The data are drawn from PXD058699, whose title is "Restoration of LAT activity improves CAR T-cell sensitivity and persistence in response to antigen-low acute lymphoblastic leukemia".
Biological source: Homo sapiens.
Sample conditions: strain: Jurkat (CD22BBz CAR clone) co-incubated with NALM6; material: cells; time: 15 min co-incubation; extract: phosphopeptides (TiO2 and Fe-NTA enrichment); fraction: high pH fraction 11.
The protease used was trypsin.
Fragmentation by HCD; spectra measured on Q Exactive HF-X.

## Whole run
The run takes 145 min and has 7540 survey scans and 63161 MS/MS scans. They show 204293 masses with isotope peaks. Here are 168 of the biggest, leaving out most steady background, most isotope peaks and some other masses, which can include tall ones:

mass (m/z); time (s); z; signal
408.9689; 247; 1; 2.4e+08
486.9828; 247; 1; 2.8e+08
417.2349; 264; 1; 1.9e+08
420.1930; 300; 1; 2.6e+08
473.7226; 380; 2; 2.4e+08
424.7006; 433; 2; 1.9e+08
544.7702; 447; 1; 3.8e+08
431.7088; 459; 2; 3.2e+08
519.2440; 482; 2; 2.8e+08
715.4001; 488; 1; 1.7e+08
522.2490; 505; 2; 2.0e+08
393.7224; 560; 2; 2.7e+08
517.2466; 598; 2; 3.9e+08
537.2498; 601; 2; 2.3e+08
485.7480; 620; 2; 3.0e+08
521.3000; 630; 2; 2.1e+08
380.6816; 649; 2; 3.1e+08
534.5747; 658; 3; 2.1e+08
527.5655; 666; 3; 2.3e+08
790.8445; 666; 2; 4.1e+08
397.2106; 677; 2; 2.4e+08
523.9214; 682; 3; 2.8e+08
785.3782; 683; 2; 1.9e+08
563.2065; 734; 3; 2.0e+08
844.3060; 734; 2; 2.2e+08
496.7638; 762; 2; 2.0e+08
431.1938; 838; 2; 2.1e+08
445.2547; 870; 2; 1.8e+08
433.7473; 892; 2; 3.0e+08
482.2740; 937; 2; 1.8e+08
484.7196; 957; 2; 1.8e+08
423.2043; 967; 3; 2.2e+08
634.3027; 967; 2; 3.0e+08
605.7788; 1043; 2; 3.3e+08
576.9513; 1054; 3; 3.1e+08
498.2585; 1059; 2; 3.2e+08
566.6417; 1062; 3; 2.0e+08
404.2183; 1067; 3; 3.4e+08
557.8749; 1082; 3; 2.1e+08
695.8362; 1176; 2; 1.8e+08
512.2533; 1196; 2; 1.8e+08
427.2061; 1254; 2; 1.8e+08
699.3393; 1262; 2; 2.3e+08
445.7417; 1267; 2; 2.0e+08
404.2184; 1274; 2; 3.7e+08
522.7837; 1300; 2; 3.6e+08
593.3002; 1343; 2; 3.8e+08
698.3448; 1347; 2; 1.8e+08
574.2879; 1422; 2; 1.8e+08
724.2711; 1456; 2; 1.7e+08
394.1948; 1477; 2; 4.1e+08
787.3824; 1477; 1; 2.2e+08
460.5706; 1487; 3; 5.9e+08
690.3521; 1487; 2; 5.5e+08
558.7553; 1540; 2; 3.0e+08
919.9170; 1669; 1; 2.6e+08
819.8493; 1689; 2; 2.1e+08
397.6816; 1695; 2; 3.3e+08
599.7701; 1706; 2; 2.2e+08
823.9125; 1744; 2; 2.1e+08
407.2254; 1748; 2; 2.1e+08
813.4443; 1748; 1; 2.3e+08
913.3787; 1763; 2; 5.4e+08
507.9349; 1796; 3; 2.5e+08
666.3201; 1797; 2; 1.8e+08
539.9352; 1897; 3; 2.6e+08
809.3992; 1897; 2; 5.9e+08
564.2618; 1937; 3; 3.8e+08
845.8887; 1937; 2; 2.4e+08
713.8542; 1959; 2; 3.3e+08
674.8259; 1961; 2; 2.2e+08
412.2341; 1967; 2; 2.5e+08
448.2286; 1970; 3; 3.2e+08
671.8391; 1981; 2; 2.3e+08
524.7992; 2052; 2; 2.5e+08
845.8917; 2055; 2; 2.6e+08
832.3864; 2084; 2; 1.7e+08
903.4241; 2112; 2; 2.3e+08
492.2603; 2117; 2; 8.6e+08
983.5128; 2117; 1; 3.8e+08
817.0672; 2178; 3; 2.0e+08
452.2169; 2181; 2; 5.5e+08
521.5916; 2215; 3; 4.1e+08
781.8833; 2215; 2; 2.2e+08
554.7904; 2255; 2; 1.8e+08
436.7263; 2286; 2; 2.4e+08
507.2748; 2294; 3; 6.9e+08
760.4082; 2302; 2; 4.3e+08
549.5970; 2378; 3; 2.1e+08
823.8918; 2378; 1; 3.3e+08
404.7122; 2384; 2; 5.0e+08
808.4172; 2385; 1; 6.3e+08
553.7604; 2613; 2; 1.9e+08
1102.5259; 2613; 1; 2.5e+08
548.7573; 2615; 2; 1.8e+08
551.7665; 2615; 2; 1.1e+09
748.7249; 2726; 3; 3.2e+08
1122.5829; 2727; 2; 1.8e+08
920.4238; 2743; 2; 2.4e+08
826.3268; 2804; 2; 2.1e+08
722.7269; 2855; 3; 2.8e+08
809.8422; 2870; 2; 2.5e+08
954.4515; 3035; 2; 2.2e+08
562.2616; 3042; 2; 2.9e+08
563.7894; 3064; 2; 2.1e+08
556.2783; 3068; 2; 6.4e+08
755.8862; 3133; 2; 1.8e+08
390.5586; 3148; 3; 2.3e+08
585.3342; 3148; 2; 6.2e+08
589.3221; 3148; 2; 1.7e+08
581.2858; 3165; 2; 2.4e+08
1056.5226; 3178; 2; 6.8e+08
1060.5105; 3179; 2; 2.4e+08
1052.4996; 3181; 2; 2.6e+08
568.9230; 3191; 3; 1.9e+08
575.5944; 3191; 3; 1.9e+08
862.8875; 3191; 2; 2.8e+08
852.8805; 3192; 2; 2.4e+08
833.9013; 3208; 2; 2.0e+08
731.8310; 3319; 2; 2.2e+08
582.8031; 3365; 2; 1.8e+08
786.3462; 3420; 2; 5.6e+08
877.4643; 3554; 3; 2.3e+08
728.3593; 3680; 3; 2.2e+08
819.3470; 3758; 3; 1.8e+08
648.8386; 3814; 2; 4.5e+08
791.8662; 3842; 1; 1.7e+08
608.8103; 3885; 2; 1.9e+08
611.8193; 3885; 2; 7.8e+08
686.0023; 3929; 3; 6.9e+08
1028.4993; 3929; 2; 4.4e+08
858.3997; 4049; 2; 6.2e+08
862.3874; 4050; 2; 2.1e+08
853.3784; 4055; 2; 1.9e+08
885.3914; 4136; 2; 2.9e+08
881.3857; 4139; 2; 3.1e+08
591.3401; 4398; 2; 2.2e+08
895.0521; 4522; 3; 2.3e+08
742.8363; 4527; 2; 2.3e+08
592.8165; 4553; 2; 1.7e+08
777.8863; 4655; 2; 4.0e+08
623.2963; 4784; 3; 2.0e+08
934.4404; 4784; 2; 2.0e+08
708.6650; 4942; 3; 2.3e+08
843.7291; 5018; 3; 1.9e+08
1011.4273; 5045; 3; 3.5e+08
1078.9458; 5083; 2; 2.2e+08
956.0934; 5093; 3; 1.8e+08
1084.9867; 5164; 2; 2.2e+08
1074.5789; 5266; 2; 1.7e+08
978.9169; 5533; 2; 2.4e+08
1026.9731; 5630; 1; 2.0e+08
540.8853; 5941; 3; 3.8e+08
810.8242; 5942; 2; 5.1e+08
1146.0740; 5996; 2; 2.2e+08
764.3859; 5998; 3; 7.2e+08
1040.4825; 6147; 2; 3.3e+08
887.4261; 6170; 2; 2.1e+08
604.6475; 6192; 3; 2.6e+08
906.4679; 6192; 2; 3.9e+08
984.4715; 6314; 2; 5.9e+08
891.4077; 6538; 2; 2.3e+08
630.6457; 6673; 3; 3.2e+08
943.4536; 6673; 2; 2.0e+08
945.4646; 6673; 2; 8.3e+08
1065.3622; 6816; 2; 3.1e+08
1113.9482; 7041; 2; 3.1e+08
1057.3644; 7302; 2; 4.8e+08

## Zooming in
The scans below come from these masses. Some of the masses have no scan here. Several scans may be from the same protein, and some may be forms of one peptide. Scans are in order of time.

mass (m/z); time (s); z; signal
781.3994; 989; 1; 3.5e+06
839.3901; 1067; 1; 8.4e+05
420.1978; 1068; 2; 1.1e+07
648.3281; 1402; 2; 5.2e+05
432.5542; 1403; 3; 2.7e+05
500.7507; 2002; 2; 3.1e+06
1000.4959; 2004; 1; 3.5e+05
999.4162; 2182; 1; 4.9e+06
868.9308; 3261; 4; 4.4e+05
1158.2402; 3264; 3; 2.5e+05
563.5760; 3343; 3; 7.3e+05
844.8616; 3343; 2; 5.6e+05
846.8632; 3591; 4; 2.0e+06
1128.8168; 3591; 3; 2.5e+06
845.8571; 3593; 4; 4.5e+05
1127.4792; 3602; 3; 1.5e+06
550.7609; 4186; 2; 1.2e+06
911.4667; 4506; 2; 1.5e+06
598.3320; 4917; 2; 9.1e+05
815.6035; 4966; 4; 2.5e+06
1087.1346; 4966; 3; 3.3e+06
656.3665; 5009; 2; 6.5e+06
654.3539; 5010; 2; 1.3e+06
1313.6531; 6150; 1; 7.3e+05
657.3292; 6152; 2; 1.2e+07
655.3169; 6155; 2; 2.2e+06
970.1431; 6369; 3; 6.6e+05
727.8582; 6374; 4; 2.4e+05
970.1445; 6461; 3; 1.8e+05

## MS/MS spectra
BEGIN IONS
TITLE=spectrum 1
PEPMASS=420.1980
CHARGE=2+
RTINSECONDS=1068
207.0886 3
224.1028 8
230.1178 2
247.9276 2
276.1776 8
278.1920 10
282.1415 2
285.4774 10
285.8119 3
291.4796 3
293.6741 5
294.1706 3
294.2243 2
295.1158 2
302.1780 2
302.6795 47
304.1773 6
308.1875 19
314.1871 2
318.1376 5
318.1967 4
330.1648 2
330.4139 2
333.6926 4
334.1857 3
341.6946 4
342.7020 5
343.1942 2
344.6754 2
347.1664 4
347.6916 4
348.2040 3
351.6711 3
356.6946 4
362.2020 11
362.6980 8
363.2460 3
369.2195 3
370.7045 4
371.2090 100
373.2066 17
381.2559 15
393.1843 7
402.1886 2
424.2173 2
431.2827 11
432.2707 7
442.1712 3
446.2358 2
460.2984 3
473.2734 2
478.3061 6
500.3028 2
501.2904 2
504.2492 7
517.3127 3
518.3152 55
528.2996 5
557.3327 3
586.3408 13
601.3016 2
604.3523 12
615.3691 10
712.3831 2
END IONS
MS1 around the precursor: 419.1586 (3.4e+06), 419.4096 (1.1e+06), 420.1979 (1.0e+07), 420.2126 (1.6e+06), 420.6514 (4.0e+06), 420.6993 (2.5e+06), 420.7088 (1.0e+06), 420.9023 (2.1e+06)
Ranking:
* GS[Phospho]PSLR[Label:13C(6)]H | secure
Source protein: TBC1 domain family member 14 (TBC1D14, Q9P2M4)
Annotated peaks:
224.1028  b3-H3PO4
293.6741  b6-H3PO4(2+)
308.1875  y5(2+)
318.1967  y2
342.7020  y6-H3PO4(2+)
363.2460  int SLR[Label:13C(6)]
371.2090  prec-H3PO4(2+)
424.2173  b5-H3PO4
431.2827  y3
460.2984  int PSLR[Label:13C(6)]
500.3028  y4-H2O
501.2904  y4-NH3
518.3152  y4
586.3408  b6-H3PO4
615.3691  y5

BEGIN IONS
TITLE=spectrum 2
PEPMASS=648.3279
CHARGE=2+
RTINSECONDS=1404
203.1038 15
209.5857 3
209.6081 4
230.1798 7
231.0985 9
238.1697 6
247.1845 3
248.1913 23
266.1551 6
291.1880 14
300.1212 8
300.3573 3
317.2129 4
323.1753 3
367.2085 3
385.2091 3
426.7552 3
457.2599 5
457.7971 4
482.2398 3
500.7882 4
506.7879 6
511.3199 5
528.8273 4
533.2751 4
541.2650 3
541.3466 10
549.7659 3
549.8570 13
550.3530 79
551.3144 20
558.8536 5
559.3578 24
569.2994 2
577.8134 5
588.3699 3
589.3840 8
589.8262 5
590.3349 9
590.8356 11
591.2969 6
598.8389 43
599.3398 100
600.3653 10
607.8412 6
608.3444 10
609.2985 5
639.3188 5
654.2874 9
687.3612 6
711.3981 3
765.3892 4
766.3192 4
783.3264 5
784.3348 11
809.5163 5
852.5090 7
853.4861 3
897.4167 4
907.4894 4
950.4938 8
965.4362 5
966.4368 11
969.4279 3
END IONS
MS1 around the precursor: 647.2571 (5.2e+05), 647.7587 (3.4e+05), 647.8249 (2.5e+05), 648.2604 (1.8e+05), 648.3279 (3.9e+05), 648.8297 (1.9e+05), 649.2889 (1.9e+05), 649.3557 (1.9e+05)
Ranking:
* AGR[Label:13C(6)]PS[Phospho]K[Label:2H(4)]PPS[Phospho]PK[Label:2H(4)] | secure
Source protein: TBC1 domain family member 14 (TBC1D14, Q9P2M4)
Annotated peaks:
230.1798  y2-H2O
248.1913  y2
291.1880  b3
317.2129  y3-H3PO4
457.2599  b5-H3PO4
511.3199  y5-H3PO4
589.3840  b6-H3PO4
599.3398  prec-H3PO4(2+)
609.2985  y5
639.3188  prec-H2O(2+)
687.3612  b6
907.4894  y8-H3PO4
950.4938  b9-H3PO4

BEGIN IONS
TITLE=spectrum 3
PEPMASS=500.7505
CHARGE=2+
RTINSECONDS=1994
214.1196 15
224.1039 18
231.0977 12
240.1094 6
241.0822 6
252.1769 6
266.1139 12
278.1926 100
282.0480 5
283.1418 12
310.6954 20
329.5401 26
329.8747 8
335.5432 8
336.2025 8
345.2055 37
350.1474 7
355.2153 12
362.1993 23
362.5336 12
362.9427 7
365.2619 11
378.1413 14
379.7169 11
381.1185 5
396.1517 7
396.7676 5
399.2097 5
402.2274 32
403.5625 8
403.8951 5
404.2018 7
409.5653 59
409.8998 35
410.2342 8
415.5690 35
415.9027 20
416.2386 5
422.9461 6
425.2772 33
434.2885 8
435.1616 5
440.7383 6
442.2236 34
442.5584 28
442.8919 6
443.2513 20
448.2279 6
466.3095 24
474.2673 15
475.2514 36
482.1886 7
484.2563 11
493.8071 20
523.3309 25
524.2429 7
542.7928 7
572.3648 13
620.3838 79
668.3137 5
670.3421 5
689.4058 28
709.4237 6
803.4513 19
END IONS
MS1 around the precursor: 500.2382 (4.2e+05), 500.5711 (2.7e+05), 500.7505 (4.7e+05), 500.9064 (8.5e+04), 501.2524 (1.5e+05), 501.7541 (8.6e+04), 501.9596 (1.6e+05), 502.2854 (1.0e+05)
Ranking:
* VNS[Phospho]PGTLAR[Label:13C(6)] | secure
Source protein: Smoothelin (SMTN, P53814)
Annotated peaks:
214.1196  b2
252.1769  y2
283.1418  b3-H3PO4
310.6954  y6(2+)
345.2055  y7-H3PO4(2+)
365.2619  y3
381.1185  b3
402.2274  y8-H3PO4(2+)
466.3095  y4
523.3309  y5
620.3838  y6
689.4058  y7-H3PO4
803.4513  y8-H3PO4

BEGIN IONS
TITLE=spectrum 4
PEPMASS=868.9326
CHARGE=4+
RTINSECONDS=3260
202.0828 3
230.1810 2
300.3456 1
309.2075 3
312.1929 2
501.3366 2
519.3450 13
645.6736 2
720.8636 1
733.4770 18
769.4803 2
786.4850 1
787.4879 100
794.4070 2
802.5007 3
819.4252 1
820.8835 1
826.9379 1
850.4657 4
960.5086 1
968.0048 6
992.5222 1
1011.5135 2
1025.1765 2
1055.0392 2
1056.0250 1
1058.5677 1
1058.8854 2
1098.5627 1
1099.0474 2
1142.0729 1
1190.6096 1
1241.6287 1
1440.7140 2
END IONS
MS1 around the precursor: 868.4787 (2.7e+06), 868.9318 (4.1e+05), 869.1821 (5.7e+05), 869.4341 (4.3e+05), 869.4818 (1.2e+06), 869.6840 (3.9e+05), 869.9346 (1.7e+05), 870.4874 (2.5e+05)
Ranking:
* SNPTPK[Label:2H(4)]PTVS[Phospho]PSSSSPNALVAQGSHSSTNSPVHK[Label:2H(4)] | uncertain
* SNPT[Phospho]PK[Label:2H(4)]PTVSPSSSSPNALVAQGSHSSTNSPVHK[Label:2H(4)] | outside chance
* SNPTPK[Label:2H(4)]PT[Phospho]VSPSSSSPNALVAQGSHSSTNSPVHK[Label:2H(4)] | outside chance
The peaks do not settle the modification site.
Source protein: Ubinuclein-2 (UBN2, Q6ZU65)
Annotated peaks under the best match:
202.0828  b2
645.6736  y19(3+)
720.8636  y14(2+)
826.9379  y16(2+)
960.5086  y9
968.0048  y19(2+)
1011.5135  y20(2+)
1025.1765  y30(3+)
1055.0392  y21(2+)
1098.5627  y22(2+)
1142.0729  y23(2+)
1190.6096  y24(2+)
1241.6287  y12
1440.7140  y14

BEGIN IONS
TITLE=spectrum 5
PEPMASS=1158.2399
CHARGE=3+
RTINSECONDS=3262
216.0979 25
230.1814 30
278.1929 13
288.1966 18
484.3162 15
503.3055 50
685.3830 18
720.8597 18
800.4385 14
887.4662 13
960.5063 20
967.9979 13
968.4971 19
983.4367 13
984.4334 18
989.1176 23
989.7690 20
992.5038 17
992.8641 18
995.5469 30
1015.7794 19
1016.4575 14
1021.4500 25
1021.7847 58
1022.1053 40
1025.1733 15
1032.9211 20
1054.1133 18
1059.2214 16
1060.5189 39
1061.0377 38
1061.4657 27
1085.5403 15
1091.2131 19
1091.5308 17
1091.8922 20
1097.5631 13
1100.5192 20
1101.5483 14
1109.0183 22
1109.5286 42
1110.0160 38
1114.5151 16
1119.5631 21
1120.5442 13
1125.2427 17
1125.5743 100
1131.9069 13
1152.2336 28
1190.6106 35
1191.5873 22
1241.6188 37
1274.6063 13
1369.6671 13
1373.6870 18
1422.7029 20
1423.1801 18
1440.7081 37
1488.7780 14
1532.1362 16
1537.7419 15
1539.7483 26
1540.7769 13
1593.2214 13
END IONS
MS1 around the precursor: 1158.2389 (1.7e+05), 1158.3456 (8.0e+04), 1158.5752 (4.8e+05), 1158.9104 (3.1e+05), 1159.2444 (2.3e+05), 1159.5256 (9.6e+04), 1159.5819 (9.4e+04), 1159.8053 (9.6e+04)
Ranking:
* SNPTPK[Label:2H(4)]PTVS[Phospho]PSSSSPNALVAQGSHSSTNSPVHK[Label:2H(4)] | uncertain
* SNPTPK[Label:2H(4)]PT[Phospho]VSPSSSSPNALVAQGSHSSTNSPVHK[Label:2H(4)] | outside chance
* S[Phospho]NPTPK[Label:2H(4)]PTVSPSSSSPNALVAQGSHSSTNSPVHK[Label:2H(4)] | outside chance
The peaks do not settle the modification site.
Source protein: Ubinuclein-2 (UBN2, Q6ZU65)
Annotated peaks under the best match:
288.1966  y2
484.3162  y4
685.3830  y6
720.8597  y14(2+)
960.5063  y9
967.9979  y19(2+)
968.4971  y19(2+)+i
995.5469  b10-H3PO4
1091.2131  y32(3+)
1097.5631  y10
1125.5743  prec-H3PO4(3+)
1152.2336  prec-H2O(3+)
1190.6106  y24(2+)
1241.6188  y12
1369.6671  y13
1373.6870  y28-H3PO4(2+)
1440.7081  y14

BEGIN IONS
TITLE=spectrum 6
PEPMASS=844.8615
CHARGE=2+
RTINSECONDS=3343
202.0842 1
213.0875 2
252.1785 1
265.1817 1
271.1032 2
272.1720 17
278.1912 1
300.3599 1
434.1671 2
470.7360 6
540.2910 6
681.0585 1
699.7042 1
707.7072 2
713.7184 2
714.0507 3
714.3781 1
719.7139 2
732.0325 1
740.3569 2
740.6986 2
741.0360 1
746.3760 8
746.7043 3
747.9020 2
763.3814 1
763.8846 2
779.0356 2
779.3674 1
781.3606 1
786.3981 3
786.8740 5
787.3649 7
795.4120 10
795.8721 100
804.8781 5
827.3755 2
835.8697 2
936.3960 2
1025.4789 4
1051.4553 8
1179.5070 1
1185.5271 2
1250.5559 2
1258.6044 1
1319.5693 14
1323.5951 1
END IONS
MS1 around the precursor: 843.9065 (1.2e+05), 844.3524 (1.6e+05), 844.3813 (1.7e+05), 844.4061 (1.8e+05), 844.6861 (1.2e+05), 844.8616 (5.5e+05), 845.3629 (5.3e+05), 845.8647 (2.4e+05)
Ranking:
* MGSIFDREDQAS[Phospho]PR | probable
Source protein: Smoothelin (SMTN, P53814)
Annotated peaks:
272.1720  y2
470.7360  y8-H3PO4(2+)
540.2910  y5-H3PO4
795.8721  prec-H3PO4(2+)
835.8697  prec-H2O(2+)
1051.4553  b9
1179.5070  b10
1250.5559  b11
1319.5693  b12-H3PO4

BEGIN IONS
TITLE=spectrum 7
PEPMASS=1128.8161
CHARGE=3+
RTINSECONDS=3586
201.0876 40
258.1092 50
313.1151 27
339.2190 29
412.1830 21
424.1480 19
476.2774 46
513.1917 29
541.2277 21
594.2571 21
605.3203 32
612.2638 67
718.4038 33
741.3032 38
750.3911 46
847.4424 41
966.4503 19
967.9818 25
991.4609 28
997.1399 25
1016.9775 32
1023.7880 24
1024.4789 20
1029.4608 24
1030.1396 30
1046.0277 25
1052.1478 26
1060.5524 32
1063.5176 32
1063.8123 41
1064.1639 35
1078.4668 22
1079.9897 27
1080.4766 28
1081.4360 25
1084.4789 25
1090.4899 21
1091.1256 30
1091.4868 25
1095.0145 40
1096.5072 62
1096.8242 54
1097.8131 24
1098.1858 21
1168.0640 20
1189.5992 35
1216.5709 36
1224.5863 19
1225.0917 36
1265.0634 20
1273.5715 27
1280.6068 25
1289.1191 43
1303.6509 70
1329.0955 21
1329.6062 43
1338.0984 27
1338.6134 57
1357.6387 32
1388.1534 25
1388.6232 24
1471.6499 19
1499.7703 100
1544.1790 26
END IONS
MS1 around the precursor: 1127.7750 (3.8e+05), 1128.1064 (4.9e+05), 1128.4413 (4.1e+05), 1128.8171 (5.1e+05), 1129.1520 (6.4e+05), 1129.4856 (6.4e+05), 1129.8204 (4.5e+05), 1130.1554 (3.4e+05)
Ranking:
* AEGAS[Phospho]DVENNEGVTNHT[Phospho]PVNENVELEHSTK[Label:2H(4)] | favoured
* AEGAS[Phospho]DVENNEGVT[Phospho]NHTPVNENVELEHSTK[Label:2H(4)] | outside chance
The peaks do not settle the modification site.
Source protein: Nuclear protein MDM1 (MDM1, Q8TC05)
Annotated peaks under the best match:
201.0876  b2
258.1092  b3
339.2190  y3
476.2774  y4
513.1917  b6-H3PO4
605.3203  y5
612.2638  b7-H3PO4
718.4038  y6
741.3032  b8-H3PO4
750.3911  y13(2+)
847.4424  y7
966.4503  y16(2+)
967.9818  y17-H3PO4(2+)
1016.9775  y17(2+)
1046.0277  y19-H3PO4(2+)
1060.5524  y9
1095.0145  y19(2+)
1189.5992  y10
1216.5709  y21(2+)
1224.5863  y22-H3PO4(2+)
1225.0917  y22-H3PO4(2+)+i
1265.0634  y22-NH3(2+)
1273.5715  y22(2+)
1289.1191  y23-H3PO4(2+)
1303.6509  y11
1329.0955  y23-H2O(2+)
1329.6062  y23-NH3(2+)
1338.0984  y23(2+)
1499.7703  y13

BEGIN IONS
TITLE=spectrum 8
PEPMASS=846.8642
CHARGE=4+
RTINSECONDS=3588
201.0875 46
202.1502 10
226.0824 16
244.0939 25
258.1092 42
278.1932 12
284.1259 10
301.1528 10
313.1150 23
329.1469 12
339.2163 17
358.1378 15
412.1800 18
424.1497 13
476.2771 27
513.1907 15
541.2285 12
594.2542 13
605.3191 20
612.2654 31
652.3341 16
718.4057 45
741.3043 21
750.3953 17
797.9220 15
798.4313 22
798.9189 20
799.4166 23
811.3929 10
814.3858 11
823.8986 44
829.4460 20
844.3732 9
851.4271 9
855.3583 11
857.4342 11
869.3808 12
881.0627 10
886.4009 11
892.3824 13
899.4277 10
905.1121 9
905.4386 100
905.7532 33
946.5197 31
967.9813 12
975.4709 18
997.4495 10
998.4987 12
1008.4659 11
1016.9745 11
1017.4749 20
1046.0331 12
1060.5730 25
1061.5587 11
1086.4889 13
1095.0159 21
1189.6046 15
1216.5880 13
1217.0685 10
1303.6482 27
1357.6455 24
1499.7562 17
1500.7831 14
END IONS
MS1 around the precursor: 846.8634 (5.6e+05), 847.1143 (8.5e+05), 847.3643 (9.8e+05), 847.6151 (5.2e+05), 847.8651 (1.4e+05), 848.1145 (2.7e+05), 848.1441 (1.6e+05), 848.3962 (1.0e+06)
Ranking:
* AEGAS[Phospho]DVENNEGVTNHT[Phospho]PVNENVELEHSTK[Label:2H(4)] | favoured
* AEGAS[Phospho]DVENNEGVT[Phospho]NHTPVNENVELEHSTK[Label:2H(4)] | outside chance
The peaks do not settle the modification site.
Source protein: Nuclear protein MDM1 (MDM1, Q8TC05)
Annotated peaks under the best match:
201.0875  b2
226.0824  int EN-H2O
244.0939  int EN
258.1092  b3
301.1528  a4
329.1469  b4
339.2163  y3
358.1378  int ENN
476.2771  y4
513.1907  b6-H3PO4
605.3191  y5
612.2654  b7-H3PO4
652.3341  y11(2+)
718.4057  y6
741.3043  b8-H3PO4
750.3953  y13(2+)
829.4460  y7-H2O
855.3583  b9-H3PO4
946.5197  y8
967.9813  y17-H3PO4(2+)
1008.4659  y17-NH3(2+)
1016.9745  y17(2+)
1017.4749  y17(2+)+i
1046.0331  y19-H3PO4(2+)
1060.5730  y9
1086.4889  y19-NH3(2+)
1095.0159  y19(2+)
1189.6046  y10
1303.6482  y11
1499.7562  y13

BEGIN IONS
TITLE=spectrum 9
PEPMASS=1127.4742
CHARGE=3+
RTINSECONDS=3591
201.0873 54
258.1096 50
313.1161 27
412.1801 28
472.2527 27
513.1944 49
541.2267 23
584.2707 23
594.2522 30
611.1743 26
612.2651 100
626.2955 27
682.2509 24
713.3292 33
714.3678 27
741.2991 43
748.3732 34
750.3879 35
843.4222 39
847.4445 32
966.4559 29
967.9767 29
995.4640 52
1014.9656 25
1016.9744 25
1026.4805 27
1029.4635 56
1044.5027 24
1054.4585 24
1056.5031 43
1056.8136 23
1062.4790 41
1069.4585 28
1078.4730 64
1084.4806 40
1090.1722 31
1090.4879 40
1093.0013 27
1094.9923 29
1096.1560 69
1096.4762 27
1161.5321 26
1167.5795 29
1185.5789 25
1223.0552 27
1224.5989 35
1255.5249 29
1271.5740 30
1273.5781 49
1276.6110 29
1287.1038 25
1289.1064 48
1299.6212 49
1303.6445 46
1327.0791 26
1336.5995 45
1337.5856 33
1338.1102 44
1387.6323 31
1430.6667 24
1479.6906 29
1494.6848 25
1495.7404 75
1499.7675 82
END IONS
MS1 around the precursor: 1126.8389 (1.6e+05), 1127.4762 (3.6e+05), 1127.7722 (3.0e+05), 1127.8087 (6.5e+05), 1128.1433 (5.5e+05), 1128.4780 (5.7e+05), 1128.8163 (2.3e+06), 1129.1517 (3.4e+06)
Ranking:
* AEGAS[Phospho]DVENNEGVTNHT[Phospho]PVNENVELEHSTK | uncertain
* AEGAS[Phospho]DVENNEGVT[Phospho]NHTPVNENVELEHSTK | outside chance
The peaks do not settle the modification site.
Source protein: Nuclear protein MDM1 (MDM1, Q8TC05)
Annotated peaks under the best match:
201.0873  b2
258.1096  b3
472.2527  y4
513.1944  b6-H3PO4
584.2707  y5-NH3
611.1743  b6
612.2651  b7-H3PO4
741.2991  b8-H3PO4
748.3732  y13(2+)
843.4222  y7
1014.9656  y17(2+)
1084.4806  y19-NH3(2+)
1093.0013  y19(2+)
1167.5795  y10-H2O
1185.5789  y10
1271.5740  y22(2+)
1287.1038  y23-H3PO4(2+)
1299.6212  y11
1327.0791  y23-H2O(2+)
1495.7404  y13

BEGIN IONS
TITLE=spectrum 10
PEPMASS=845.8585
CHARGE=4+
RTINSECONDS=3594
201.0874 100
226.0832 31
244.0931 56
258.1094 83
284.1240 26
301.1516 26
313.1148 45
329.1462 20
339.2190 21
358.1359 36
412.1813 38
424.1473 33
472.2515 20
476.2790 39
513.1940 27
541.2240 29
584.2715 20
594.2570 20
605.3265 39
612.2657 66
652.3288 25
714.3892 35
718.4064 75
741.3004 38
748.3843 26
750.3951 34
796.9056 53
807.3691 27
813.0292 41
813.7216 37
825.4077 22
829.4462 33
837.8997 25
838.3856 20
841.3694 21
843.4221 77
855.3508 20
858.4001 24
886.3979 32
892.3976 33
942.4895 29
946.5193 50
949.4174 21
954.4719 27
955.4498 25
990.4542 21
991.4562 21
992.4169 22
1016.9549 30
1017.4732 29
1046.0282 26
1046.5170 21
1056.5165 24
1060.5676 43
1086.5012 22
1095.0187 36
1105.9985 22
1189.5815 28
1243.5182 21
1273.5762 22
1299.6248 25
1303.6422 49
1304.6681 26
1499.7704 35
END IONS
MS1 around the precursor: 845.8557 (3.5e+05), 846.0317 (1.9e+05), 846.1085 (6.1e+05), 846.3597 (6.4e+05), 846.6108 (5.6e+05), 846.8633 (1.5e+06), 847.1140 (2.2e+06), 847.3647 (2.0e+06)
Ranking:
* AEGAS[Phospho]DVENNEGVTNHT[Phospho]PVNENVELEHSTK | favoured
* AEGAS[Phospho]DVENNEGVT[Phospho]NHTPVNENVELEHSTK | outside chance
The peaks do not settle the modification site.
Source protein: Nuclear protein MDM1 (MDM1, Q8TC05)
Annotated peaks under the best match:
201.0874  b2
258.1094  b3
301.1516  y5(2+)
329.1462  b4
358.1359  int ENN
472.2515  y4
513.1940  b6-H3PO4
584.2715  y5-NH3
612.2657  b7-H3PO4
741.3004  b8-H3PO4
825.4077  y7-H2O
843.4221  y7
855.3508  b9-H3PO4
942.4895  y8
992.4169  b19-H3PO4(2+)
1299.6248  y11

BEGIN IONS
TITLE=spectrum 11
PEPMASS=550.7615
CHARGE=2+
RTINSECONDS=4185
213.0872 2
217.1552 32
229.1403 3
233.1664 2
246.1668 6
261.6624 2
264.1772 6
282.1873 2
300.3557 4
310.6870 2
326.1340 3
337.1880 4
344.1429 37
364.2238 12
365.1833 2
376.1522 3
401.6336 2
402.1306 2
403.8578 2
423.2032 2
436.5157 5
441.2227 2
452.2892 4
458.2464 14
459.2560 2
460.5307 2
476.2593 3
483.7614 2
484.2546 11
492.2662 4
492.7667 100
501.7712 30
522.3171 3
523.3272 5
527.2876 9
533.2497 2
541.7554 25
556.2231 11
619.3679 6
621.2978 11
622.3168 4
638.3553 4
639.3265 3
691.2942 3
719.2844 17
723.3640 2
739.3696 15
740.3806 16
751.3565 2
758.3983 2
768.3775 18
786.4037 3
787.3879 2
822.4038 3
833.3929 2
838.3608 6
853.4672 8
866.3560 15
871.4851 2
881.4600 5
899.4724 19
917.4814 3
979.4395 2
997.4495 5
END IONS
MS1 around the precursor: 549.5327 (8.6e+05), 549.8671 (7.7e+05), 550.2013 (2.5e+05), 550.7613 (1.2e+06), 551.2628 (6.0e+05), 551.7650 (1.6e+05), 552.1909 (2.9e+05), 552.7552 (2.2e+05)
Ranking: unassigned

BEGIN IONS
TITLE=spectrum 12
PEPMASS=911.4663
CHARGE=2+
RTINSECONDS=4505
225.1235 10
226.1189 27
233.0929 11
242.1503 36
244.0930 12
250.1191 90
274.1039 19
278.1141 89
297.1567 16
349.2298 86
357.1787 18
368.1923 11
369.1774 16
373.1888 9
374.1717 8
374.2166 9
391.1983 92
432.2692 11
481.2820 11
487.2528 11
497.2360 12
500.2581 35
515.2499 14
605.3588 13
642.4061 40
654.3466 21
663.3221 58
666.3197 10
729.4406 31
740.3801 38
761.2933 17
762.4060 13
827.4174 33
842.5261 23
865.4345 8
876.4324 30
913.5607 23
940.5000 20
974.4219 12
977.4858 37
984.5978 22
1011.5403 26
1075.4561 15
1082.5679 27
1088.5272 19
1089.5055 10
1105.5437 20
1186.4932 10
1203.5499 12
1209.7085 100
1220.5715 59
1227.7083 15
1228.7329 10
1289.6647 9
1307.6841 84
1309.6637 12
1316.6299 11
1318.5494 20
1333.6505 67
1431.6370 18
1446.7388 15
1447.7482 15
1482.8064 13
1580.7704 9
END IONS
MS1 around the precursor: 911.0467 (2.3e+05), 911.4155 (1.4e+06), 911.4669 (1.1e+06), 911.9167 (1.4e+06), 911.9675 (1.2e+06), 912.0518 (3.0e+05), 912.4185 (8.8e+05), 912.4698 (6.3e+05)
Ranking:
* LQDGTPQAALSPLT[Phospho]PAR[Label:13C(6)] | secure
Source protein: Smoothelin (SMTN, P53814)
Annotated peaks:
225.1235  b2-NH3
226.1189  int PQ
242.1503  b2
244.0930  int QD
274.1039  int DGT
297.1567  int PQA
349.2298  y3
357.1787  b3
368.1923  int PQAA
432.2692  y4-H3PO4
481.2820  int PQAAL
487.2528  a5
497.2360  b5-H2O
515.2499  b5
605.3588  y12-H3PO4(2+)
642.4061  y6-H3PO4
654.3466  y12(2+)
729.4406  y7-H3PO4
740.3801  y6
827.4174  y7
842.5261  y8-H3PO4
913.5607  y9-H3PO4
940.5000  y8
984.5978  y10-H3PO4
1011.5403  y9
1082.5679  b11
1209.7085  y12-H3PO4
1289.6647  y12-H2O
1307.6841  y12
1447.7482  y14-H2O
1482.8064  y15-H3PO4
1580.7704  y15

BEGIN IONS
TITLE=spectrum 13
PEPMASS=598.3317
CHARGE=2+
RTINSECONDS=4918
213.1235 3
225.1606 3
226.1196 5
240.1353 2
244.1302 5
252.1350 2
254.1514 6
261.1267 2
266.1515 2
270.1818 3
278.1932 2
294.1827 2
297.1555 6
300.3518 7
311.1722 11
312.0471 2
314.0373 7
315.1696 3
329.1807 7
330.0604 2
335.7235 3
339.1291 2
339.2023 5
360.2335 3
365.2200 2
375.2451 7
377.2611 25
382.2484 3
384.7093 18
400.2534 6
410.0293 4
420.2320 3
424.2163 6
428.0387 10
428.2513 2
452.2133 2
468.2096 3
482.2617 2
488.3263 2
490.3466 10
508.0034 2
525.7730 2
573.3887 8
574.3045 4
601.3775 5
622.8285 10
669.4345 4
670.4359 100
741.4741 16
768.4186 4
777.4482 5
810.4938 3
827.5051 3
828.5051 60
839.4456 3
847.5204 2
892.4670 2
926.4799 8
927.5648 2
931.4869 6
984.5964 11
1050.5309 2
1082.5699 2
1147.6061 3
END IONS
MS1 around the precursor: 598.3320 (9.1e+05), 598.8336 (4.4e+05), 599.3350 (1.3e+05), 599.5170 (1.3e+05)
Ranking:
* LGVSAPT[Phospho]IPVR[Label:13C(6)] | secure
Source protein: Nuclear protein MDM1 (MDM1, Q8TC05)
Annotated peaks:
226.1196  int GVS-H2O
244.1302  int GVS
270.1818  b3
315.1696  int GVSA
335.7235  y6-H3PO4(2+)
339.2023  b4-H2O
360.2335  y3-NH3
377.2611  y3
384.7093  y6(2+)
400.2534  a5
420.2320  y7(2+)
428.2513  b5
490.3466  y4
573.3887  y5-H3PO4
670.4359  y6-H3PO4
741.4741  y7-H3PO4
768.4186  y6
828.5051  y8-H3PO4
839.4456  y7
926.4799  y8
927.5648  y9-H3PO4
984.5964  y10-H3PO4
1082.5699  y10

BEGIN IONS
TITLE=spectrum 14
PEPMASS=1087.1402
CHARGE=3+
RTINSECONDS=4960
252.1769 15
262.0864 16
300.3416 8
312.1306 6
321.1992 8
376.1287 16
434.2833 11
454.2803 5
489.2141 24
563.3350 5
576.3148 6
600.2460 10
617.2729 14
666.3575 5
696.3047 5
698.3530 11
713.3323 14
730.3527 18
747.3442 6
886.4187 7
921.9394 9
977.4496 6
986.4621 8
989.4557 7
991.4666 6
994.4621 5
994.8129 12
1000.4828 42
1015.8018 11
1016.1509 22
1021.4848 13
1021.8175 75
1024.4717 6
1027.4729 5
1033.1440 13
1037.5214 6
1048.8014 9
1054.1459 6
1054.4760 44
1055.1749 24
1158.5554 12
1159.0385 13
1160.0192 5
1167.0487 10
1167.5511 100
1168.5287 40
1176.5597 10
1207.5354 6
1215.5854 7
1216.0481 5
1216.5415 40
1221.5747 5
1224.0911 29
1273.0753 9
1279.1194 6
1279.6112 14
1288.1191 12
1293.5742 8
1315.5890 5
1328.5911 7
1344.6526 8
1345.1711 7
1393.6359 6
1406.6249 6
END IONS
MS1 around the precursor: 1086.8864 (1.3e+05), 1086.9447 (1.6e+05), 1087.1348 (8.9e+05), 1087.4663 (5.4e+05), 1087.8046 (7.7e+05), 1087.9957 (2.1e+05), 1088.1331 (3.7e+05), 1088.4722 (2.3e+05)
Ranking:
* M[Oxidation]NNLQLPQHEAFNDEDEDR[Label:13C(6)]LS[Phospho]EIS[Phospho]AR[Label:13C(6)] | secure
Source protein: Nuclear protein MDM1 (MDM1, Q8TC05)
Annotated peaks:
252.1769  y2
262.0864  b2
312.1306  b3-CH4SO
321.1992  y3-H3PO4
376.1287  b3
434.2833  y4-H3PO4
489.2141  b4
563.3350  y5-H3PO4
600.2460  b5-NH3
617.2729  b5
666.3575  b6-CH4SO
713.3323  b6-NH3
730.3527  b6
747.3442  y12-H3PO4(2+)
1054.4760  prec-H3PO4(3+)
1160.0192  b19(2+)
1207.5354  b20-H2O(2+)
1216.5415  b20(2+)
1221.5747  b10
1273.0753  y21-H3PO4(2+)
1315.5890  b22-H3PO4(2+)
1393.6359  y23-H3PO4(2+)

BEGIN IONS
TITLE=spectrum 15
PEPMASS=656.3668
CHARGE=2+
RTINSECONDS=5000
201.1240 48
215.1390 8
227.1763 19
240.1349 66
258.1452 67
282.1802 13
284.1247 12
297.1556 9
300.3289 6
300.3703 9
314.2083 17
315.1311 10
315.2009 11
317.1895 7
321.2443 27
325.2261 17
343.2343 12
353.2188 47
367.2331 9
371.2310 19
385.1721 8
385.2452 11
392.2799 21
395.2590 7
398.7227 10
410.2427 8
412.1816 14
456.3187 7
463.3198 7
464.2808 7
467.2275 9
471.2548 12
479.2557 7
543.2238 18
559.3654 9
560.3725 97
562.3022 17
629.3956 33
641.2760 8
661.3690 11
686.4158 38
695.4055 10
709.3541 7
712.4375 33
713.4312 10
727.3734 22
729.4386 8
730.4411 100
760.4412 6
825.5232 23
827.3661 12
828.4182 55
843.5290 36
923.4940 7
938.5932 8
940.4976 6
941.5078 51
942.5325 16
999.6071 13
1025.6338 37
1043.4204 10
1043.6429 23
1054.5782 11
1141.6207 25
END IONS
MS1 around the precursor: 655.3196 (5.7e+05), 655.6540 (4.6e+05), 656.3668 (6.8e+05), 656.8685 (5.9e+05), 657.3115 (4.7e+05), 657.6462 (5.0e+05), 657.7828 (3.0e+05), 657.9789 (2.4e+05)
Ranking:
* AVSLLTS[Phospho]PAAGIK[Label:2H(4)] | secure
Source protein: Nuclear protein MDM1 (MDM1, Q8TC05)
Annotated peaks:
201.1240  int SL
215.1390  int LT
227.1763  int LL
240.1349  b3-H2O
258.1452  b3
297.1556  int PAAG
314.2083  int SLL
315.2009  y7-H3PO4(2+)
321.2443  y3
343.2343  a4
353.2188  b4-H2O
371.2310  b4
392.2799  y4
410.2427  int PAAGI
463.3198  y5
471.2548  y9(2+)
560.3725  y6
562.3022  y11-H2O(2+)
629.3956  y7-H3PO4
709.3541  y7-H2O
727.3734  y7
730.4411  y8-H3PO4
828.4182  y8
843.5290  y9-H3PO4
923.4940  y9-H2O
941.5078  y9
1043.6429  y11-H3PO4
1054.5782  y10
1141.6207  y11

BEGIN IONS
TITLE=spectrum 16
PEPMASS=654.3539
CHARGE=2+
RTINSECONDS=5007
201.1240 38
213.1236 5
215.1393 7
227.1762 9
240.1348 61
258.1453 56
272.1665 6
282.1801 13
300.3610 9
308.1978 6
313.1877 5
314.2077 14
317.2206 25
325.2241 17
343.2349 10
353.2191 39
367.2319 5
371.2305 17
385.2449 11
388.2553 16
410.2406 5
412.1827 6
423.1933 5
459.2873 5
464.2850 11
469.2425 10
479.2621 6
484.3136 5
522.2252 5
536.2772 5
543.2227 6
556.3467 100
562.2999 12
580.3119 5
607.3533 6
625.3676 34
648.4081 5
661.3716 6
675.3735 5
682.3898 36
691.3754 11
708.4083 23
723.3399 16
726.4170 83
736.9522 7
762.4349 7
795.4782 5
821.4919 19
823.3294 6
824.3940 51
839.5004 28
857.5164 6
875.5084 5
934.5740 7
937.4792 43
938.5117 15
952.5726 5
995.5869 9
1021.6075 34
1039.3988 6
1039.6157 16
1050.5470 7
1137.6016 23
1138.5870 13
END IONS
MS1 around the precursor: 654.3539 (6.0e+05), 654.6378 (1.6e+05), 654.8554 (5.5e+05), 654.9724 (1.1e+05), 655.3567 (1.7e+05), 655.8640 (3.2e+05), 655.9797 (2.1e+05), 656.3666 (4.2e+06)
Relative to scan 15, this peptide measures about 4.03 Da lighter. Shared peaks include scan 15's b3 and b4. Shifted by that mass: that scan's y3 to 317.2206, y4 to 388.2553, y5 to 459.2873, y6 to 556.3467, y7 to 723.3399.
Ranking:
* AVSLLTS[Phospho]PAAGIK | secure
Source protein: Nuclear protein MDM1 (MDM1, Q8TC05)
Annotated peaks:
201.1240  int SL
215.1393  int LT
227.1762  int LL
240.1348  b3-H2O
258.1453  b3
313.1877  y7-H3PO4(2+)
314.2077  int SLL
317.2206  y3
343.2349  a4
353.2191  b4-H2O
371.2305  b4
388.2553  y4
410.2406  int PAAGI
459.2873  y5
469.2425  y9(2+)
484.3136  b5
556.3467  y6
625.3676  y7-H3PO4
723.3399  y7
726.4170  y8-H3PO4
824.3940  y8
839.5004  y9-H3PO4
937.4792  y9
1039.6157  y11-H3PO4
1137.6016  y11

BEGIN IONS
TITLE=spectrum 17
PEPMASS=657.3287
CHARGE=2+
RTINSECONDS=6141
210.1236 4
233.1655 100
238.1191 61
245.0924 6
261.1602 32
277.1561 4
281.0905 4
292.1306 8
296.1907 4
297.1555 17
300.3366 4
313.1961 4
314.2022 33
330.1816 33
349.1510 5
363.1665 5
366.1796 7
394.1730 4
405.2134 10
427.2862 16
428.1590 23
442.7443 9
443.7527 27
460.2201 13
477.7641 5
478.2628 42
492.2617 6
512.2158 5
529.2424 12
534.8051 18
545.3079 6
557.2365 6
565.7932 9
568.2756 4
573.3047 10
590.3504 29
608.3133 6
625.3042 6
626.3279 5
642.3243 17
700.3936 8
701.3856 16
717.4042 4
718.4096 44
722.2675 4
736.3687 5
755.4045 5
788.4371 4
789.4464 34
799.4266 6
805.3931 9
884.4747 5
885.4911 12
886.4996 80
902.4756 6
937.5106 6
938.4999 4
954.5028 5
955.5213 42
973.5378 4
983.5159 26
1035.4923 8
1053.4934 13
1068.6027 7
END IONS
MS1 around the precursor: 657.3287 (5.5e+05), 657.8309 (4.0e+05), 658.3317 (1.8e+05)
Ranking:
* FLS[Phospho]PAQYLYK[Label:2H(4)] | secure
Source protein: Nuclear protein MDM1 (MDM1, Q8TC05)
Annotated peaks:
233.1655  a2
261.1602  b2
277.1561  int YL
281.0905  int LS[Phospho]
292.1306  int QY
296.1907  y2-H2O
297.1555  int PAQ
314.2022  y2
330.1816  b3-H3PO4
363.1665  int AQY
405.2134  int QYL
427.2862  y3
428.1590  b3
443.7527  y7(2+)
460.2201  int PAQY
478.2628  y8-H3PO4(2+)
534.8051  y9-H3PO4(2+)
568.2756  int QYLY
573.3047  int PAQYL
590.3504  y4
626.3279  b6-H3PO4
701.3856  y5-NH3
718.4096  y5
736.3687  int PAQYLY
789.4464  y6
886.4996  y7
902.4756  b8-H3PO4
955.5213  y8-H3PO4
1035.4923  y8-H2O
1053.4934  y8
1068.6027  y9-H3PO4

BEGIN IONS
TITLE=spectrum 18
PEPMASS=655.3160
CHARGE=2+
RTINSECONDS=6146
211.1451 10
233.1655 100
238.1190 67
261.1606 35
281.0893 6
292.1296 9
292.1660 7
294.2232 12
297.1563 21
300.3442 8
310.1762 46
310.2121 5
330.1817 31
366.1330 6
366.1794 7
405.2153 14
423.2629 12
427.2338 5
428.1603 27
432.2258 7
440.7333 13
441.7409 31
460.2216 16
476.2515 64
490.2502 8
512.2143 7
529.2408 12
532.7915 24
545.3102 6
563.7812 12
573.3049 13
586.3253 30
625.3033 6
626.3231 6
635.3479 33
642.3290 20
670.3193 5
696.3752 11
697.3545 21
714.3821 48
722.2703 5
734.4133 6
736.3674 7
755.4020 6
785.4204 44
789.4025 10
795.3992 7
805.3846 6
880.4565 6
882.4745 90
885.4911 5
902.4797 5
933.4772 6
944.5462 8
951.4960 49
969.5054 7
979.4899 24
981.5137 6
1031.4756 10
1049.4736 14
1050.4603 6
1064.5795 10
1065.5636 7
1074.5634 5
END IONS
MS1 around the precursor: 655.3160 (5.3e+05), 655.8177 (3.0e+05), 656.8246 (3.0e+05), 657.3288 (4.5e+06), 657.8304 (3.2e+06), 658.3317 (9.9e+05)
Compared with scan 17, the neutral mass is about 4.03 Da lighter. Recurring here: that scan's b2 and b3. Shifted by that mass: scan 17's y2 to 310.1762, y3 to 423.2629, y4 to 586.3253, y5 to 714.3821, y6 to 785.4204.
Ranking:
* FLS[Phospho]PAQYLYK | secure
Source protein: Nuclear protein MDM1 (MDM1, Q8TC05)
Annotated peaks:
233.1655  a2
261.1606  b2
281.0893  int LS[Phospho]
292.1296  int QY
292.1660  y2-H2O
297.1563  int PAQ
310.1762  y2
330.1817  b3-H3PO4
405.2153  int QYL
423.2629  y3
427.2338  b4-H3PO4
428.1603  b3
441.7409  y7(2+)
460.2216  int PAQY
476.2515  y8-H3PO4(2+)
532.7915  y9-H3PO4(2+)
573.3049  int PAQYL
586.3253  y4
697.3545  y5-NH3
714.3821  y5
736.3674  int PAQYLY
785.4204  y6
789.4025  b7-H3PO4
882.4745  y7
902.4797  b8-H3PO4
951.4960  y8-H3PO4
1049.4736  y8
1064.5795  y9-H3PO4

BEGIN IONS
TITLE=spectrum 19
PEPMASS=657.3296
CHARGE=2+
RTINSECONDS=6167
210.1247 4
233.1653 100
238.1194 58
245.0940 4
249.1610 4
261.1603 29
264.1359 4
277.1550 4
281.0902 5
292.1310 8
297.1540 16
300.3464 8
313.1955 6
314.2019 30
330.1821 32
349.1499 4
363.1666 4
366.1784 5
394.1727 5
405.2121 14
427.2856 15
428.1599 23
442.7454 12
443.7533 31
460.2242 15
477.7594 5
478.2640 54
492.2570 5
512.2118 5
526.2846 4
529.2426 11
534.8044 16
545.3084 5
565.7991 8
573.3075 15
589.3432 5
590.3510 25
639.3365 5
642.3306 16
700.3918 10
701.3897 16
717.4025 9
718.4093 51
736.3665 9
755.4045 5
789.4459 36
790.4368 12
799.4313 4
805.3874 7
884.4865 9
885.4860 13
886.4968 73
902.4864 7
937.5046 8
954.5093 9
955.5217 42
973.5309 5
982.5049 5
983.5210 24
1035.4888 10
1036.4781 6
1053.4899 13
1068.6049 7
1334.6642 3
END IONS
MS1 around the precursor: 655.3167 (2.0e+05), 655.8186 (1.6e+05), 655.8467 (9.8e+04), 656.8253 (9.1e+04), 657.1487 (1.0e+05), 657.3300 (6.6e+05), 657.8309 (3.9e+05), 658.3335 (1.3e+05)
The same precursor as scan 17 and at about the same time. Shared peaks include that scan's y2, y3, y4, y5, y6, y7, y7(2+) and y8.
Ranking:
* FLS[Phospho]PAQYLYK[Label:2H(4)] | secure
Source protein: Nuclear protein MDM1 (MDM1, Q8TC05)
Annotated peaks:
233.1653  a2
249.1610  int YL-CO
261.1603  b2
264.1359  int QY-CO
277.1550  int YL
281.0902  int LS[Phospho]
292.1310  int QY
297.1540  int PAQ
314.2019  y2
330.1821  b3-H3PO4
363.1666  int AQY
405.2121  int QYL
427.2856  y3
428.1599  b3
443.7533  y7(2+)
478.2640  y8-H3PO4(2+)
534.8044  y9-H3PO4(2+)
573.3075  int PAQYL
590.3510  y4
718.4093  y5
736.3665  int PAQYLY
789.4459  y6
886.4968  y7
902.4864  b8-H3PO4
955.5217  y8-H3PO4
1035.4888  y8-H2O
1036.4781  y8-NH3
1053.4899  y8
1068.6049  y9-H3PO4

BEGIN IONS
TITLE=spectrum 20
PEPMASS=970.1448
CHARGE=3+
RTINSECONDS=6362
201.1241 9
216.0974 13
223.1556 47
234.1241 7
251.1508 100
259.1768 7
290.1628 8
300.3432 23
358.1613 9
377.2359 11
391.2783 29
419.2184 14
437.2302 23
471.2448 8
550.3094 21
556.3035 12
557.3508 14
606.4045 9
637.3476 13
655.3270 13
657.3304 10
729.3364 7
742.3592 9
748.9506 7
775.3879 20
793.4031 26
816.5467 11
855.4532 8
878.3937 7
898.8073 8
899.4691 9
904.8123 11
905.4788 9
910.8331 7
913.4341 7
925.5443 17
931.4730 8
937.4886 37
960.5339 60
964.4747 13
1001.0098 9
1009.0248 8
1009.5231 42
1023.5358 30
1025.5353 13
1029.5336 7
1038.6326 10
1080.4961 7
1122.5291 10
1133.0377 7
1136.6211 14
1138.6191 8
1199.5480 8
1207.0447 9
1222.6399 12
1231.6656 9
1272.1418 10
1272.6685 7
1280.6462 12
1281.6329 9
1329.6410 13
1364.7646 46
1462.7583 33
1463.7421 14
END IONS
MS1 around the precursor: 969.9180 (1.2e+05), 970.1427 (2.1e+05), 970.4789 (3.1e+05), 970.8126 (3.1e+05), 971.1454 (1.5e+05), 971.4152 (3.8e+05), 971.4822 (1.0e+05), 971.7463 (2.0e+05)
Ranking:
* HLWLSSS[Phospho]PPDNK[Label:2H(4)]PGGDLPALSPS[Phospho]PIR[Label:13C(6)] | probable
* HLWLSS[Phospho]SPPDNK[Label:2H(4)]PGGDLPALSPS[Phospho]PIR[Label:13C(6)] | outside chance
The peaks do not settle the modification site.
Source protein: Kinesin-like protein KIF24 (KIF24, Q5T7B8)
Annotated peaks under the best match:
201.1241  int LS
223.1556  a2
251.1508  b2
391.2783  y3
419.2184  b3-H2O
437.2302  b3
550.3094  b4
556.3035  int PPDNK[Label:2H(4)]
557.3508  y5-H3PO4
637.3476  b5
655.3270  y5
742.3592  y6
748.9506  y15-H3PO4(2+)
793.4031  b7-H3PO4
855.4532  y7
878.3937  b16-NH3(2+)
925.5443  y9-H3PO4
937.4886  prec-H3PO4(3+)
960.5339  y19-H3PO4(2+)
964.4747  prec-NH3(3+)
1001.0098  y19-NH3(2+)
1009.5231  y19(2+)
1023.5358  y9
1038.6326  y10-H3PO4
1136.6211  y10
1280.6462  y24-H3PO4(2+)
1329.6410  y24(2+)
1364.7646  y14-H3PO4
1462.7583  y14

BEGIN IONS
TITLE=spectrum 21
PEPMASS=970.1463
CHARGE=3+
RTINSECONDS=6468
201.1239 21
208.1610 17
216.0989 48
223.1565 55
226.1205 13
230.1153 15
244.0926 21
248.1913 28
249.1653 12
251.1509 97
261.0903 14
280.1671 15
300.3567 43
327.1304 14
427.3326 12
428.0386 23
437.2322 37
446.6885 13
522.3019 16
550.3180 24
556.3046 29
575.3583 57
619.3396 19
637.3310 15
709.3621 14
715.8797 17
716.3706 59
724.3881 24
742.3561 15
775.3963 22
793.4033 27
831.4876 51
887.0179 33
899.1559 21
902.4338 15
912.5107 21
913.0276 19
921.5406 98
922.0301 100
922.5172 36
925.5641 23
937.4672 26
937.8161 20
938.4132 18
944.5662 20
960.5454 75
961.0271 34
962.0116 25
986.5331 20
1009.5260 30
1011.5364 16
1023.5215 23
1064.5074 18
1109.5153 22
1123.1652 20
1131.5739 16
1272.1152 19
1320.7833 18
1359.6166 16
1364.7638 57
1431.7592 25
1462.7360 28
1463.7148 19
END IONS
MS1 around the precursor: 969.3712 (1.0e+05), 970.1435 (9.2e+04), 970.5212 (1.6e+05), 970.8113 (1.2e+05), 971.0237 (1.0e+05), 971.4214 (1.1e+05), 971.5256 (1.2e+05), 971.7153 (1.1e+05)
The same precursor as scan 20, but 2 min later. A modification may sit on another residue here, which would move the fragments between the two sites. The peaks in common include that scan's b2, b3, b4, y6, y9, y14 and y19(2+).
Ranking:
* HLWLSSS[Phospho]PPDNK[Label:2H(4)]PGGDLPALS[Phospho]PSPIR[Label:13C(6)] | favoured
* HLWLS[Phospho]SSPPDNK[Label:2H(4)]PGGDLPALS[Phospho]PSPIR[Label:13C(6)] | outside chance
* HLWLSS[Phospho]SPPDNK[Label:2H(4)]PGGDLPALS[Phospho]PSPIR[Label:13C(6)] | outside chance
The peaks do not settle the modification site.
Source protein: Kinesin-like protein KIF24 (KIF24, Q5T7B8)
Annotated peaks under the best match:
223.1565  a2
251.1509  b2
327.1304  int PDN
437.2322  b3
550.3180  b4
556.3046  int PPDNK[Label:2H(4)]
575.3583  y5
619.3396  b5-H2O
724.3881  b6
742.3561  y6
793.4033  b7-H3PO4
925.5641  y9-H3PO4
937.4672  prec-H3PO4(3+)
960.5454  y19-H3PO4(2+)
1009.5260  y19(2+)
1023.5215  y9
1364.7638  y14-H3PO4
1462.7360  y14

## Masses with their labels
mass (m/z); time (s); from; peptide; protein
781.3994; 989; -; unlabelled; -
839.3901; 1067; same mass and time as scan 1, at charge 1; GS[Phospho]PSLR[Label:13C(6)]H; TBC1D14
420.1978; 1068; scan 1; GS[Phospho]PSLR[Label:13C(6)]H; TBC1D14
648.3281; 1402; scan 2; AGR[Label:13C(6)]PS[Phospho]K[Label:2H(4)]PPS[Phospho]PK[Label:2H(4)]; TBC1D14
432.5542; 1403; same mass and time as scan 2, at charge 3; AGR[Label:13C(6)]PS[Phospho]K[Label:2H(4)]PPS[Phospho]PK[Label:2H(4)]; TBC1D14
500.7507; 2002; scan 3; VNS[Phospho]PGTLAR[Label:13C(6)]; SMTN
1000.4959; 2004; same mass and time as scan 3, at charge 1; VNS[Phospho]PGTLAR[Label:13C(6)]; SMTN
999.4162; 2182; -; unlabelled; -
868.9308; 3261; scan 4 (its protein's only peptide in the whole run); SNPTPK[Label:2H(4)]PTVS[Phospho]PSSSSPNALVAQGSHSSTNSPVHK[Label:2H(4)] (site uncertain); UBN2 (rests on one peptide)
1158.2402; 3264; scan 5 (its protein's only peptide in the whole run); SNPTPK[Label:2H(4)]PTVS[Phospho]PSSSSPNALVAQGSHSSTNSPVHK[Label:2H(4)] (site uncertain); UBN2 (rests on one peptide)
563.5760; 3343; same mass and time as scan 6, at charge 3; MGSIFDREDQAS[Phospho]PR; SMTN
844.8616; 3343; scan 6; MGSIFDREDQAS[Phospho]PR; SMTN
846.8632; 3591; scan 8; AEGAS[Phospho]DVENNEGVTNHT[Phospho]PVNENVELEHSTK[Label:2H(4)] (site uncertain); MDM1
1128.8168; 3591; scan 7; AEGAS[Phospho]DVENNEGVTNHT[Phospho]PVNENVELEHSTK[Label:2H(4)] (site uncertain); MDM1
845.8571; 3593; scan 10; AEGAS[Phospho]DVENNEGVTNHT[Phospho]PVNENVELEHSTK (site uncertain); MDM1
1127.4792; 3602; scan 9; AEGAS[Phospho]DVENNEGVTNHT[Phospho]PVNENVELEHSTK (site uncertain); MDM1
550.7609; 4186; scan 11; unlabelled; -
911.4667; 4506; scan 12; LQDGTPQAALSPLT[Phospho]PAR[Label:13C(6)]; SMTN
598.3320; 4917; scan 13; LGVSAPT[Phospho]IPVR[Label:13C(6)]; MDM1
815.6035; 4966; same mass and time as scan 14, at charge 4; M[Oxidation]NNLQLPQHEAFNDEDEDR[Label:13C(6)]LS[Phospho]EIS[Phospho]AR[Label:13C(6)]; MDM1
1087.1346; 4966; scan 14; M[Oxidation]NNLQLPQHEAFNDEDEDR[Label:13C(6)]LS[Phospho]EIS[Phospho]AR[Label:13C(6)]; MDM1
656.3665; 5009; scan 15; AVSLLTS[Phospho]PAAGIK[Label:2H(4)]; MDM1
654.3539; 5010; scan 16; AVSLLTS[Phospho]PAAGIK; MDM1
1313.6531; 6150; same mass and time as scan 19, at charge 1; FLS[Phospho]PAQYLYK[Label:2H(4)]; MDM1
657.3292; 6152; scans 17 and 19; FLS[Phospho]PAQYLYK[Label:2H(4)]; MDM1
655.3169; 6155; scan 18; FLS[Phospho]PAQYLYK; MDM1
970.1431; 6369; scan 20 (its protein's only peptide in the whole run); HLWLSSS[Phospho]PPDNK[Label:2H(4)]PGGDLPALSPS[Phospho]PIR[Label:13C(6)] (site uncertain); KIF24 (rests on one peptide)
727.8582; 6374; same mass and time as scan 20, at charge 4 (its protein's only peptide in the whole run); HLWLSSS[Phospho]PPDNK[Label:2H(4)]PGGDLPALSPS[Phospho]PIR[Label:13C(6)] (site uncertain); KIF24 (rests on one peptide)
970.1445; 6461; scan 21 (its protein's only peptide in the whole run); HLWLSSS[Phospho]PPDNK[Label:2H(4)]PGGDLPALS[Phospho]PSPIR[Label:13C(6)] (site uncertain); KIF24 (rests on one peptide)

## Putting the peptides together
- Scans 1 and 2: 2 peptides of TBC1 domain family member 14 (TBC1D14, Q9P2M4). These scans cover residues 287-297 and 687-693 of its 693 residues.
- Scans 3, 6 and 12: 3 peptides of Smoothelin (SMTN, P53814). These scans cover residues 347-363, 512-520 and 718-731 of its 917 residues.
- Scans 7, 8, 9, 10, 13, 14, 15, 16, 17, 18 and 19: 5 peptides of Nuclear protein MDM1 (MDM1, Q8TC05). These scans cover residues 128-157, 312-321, 429-439, 578-590 and 663-688 of its 714 residues.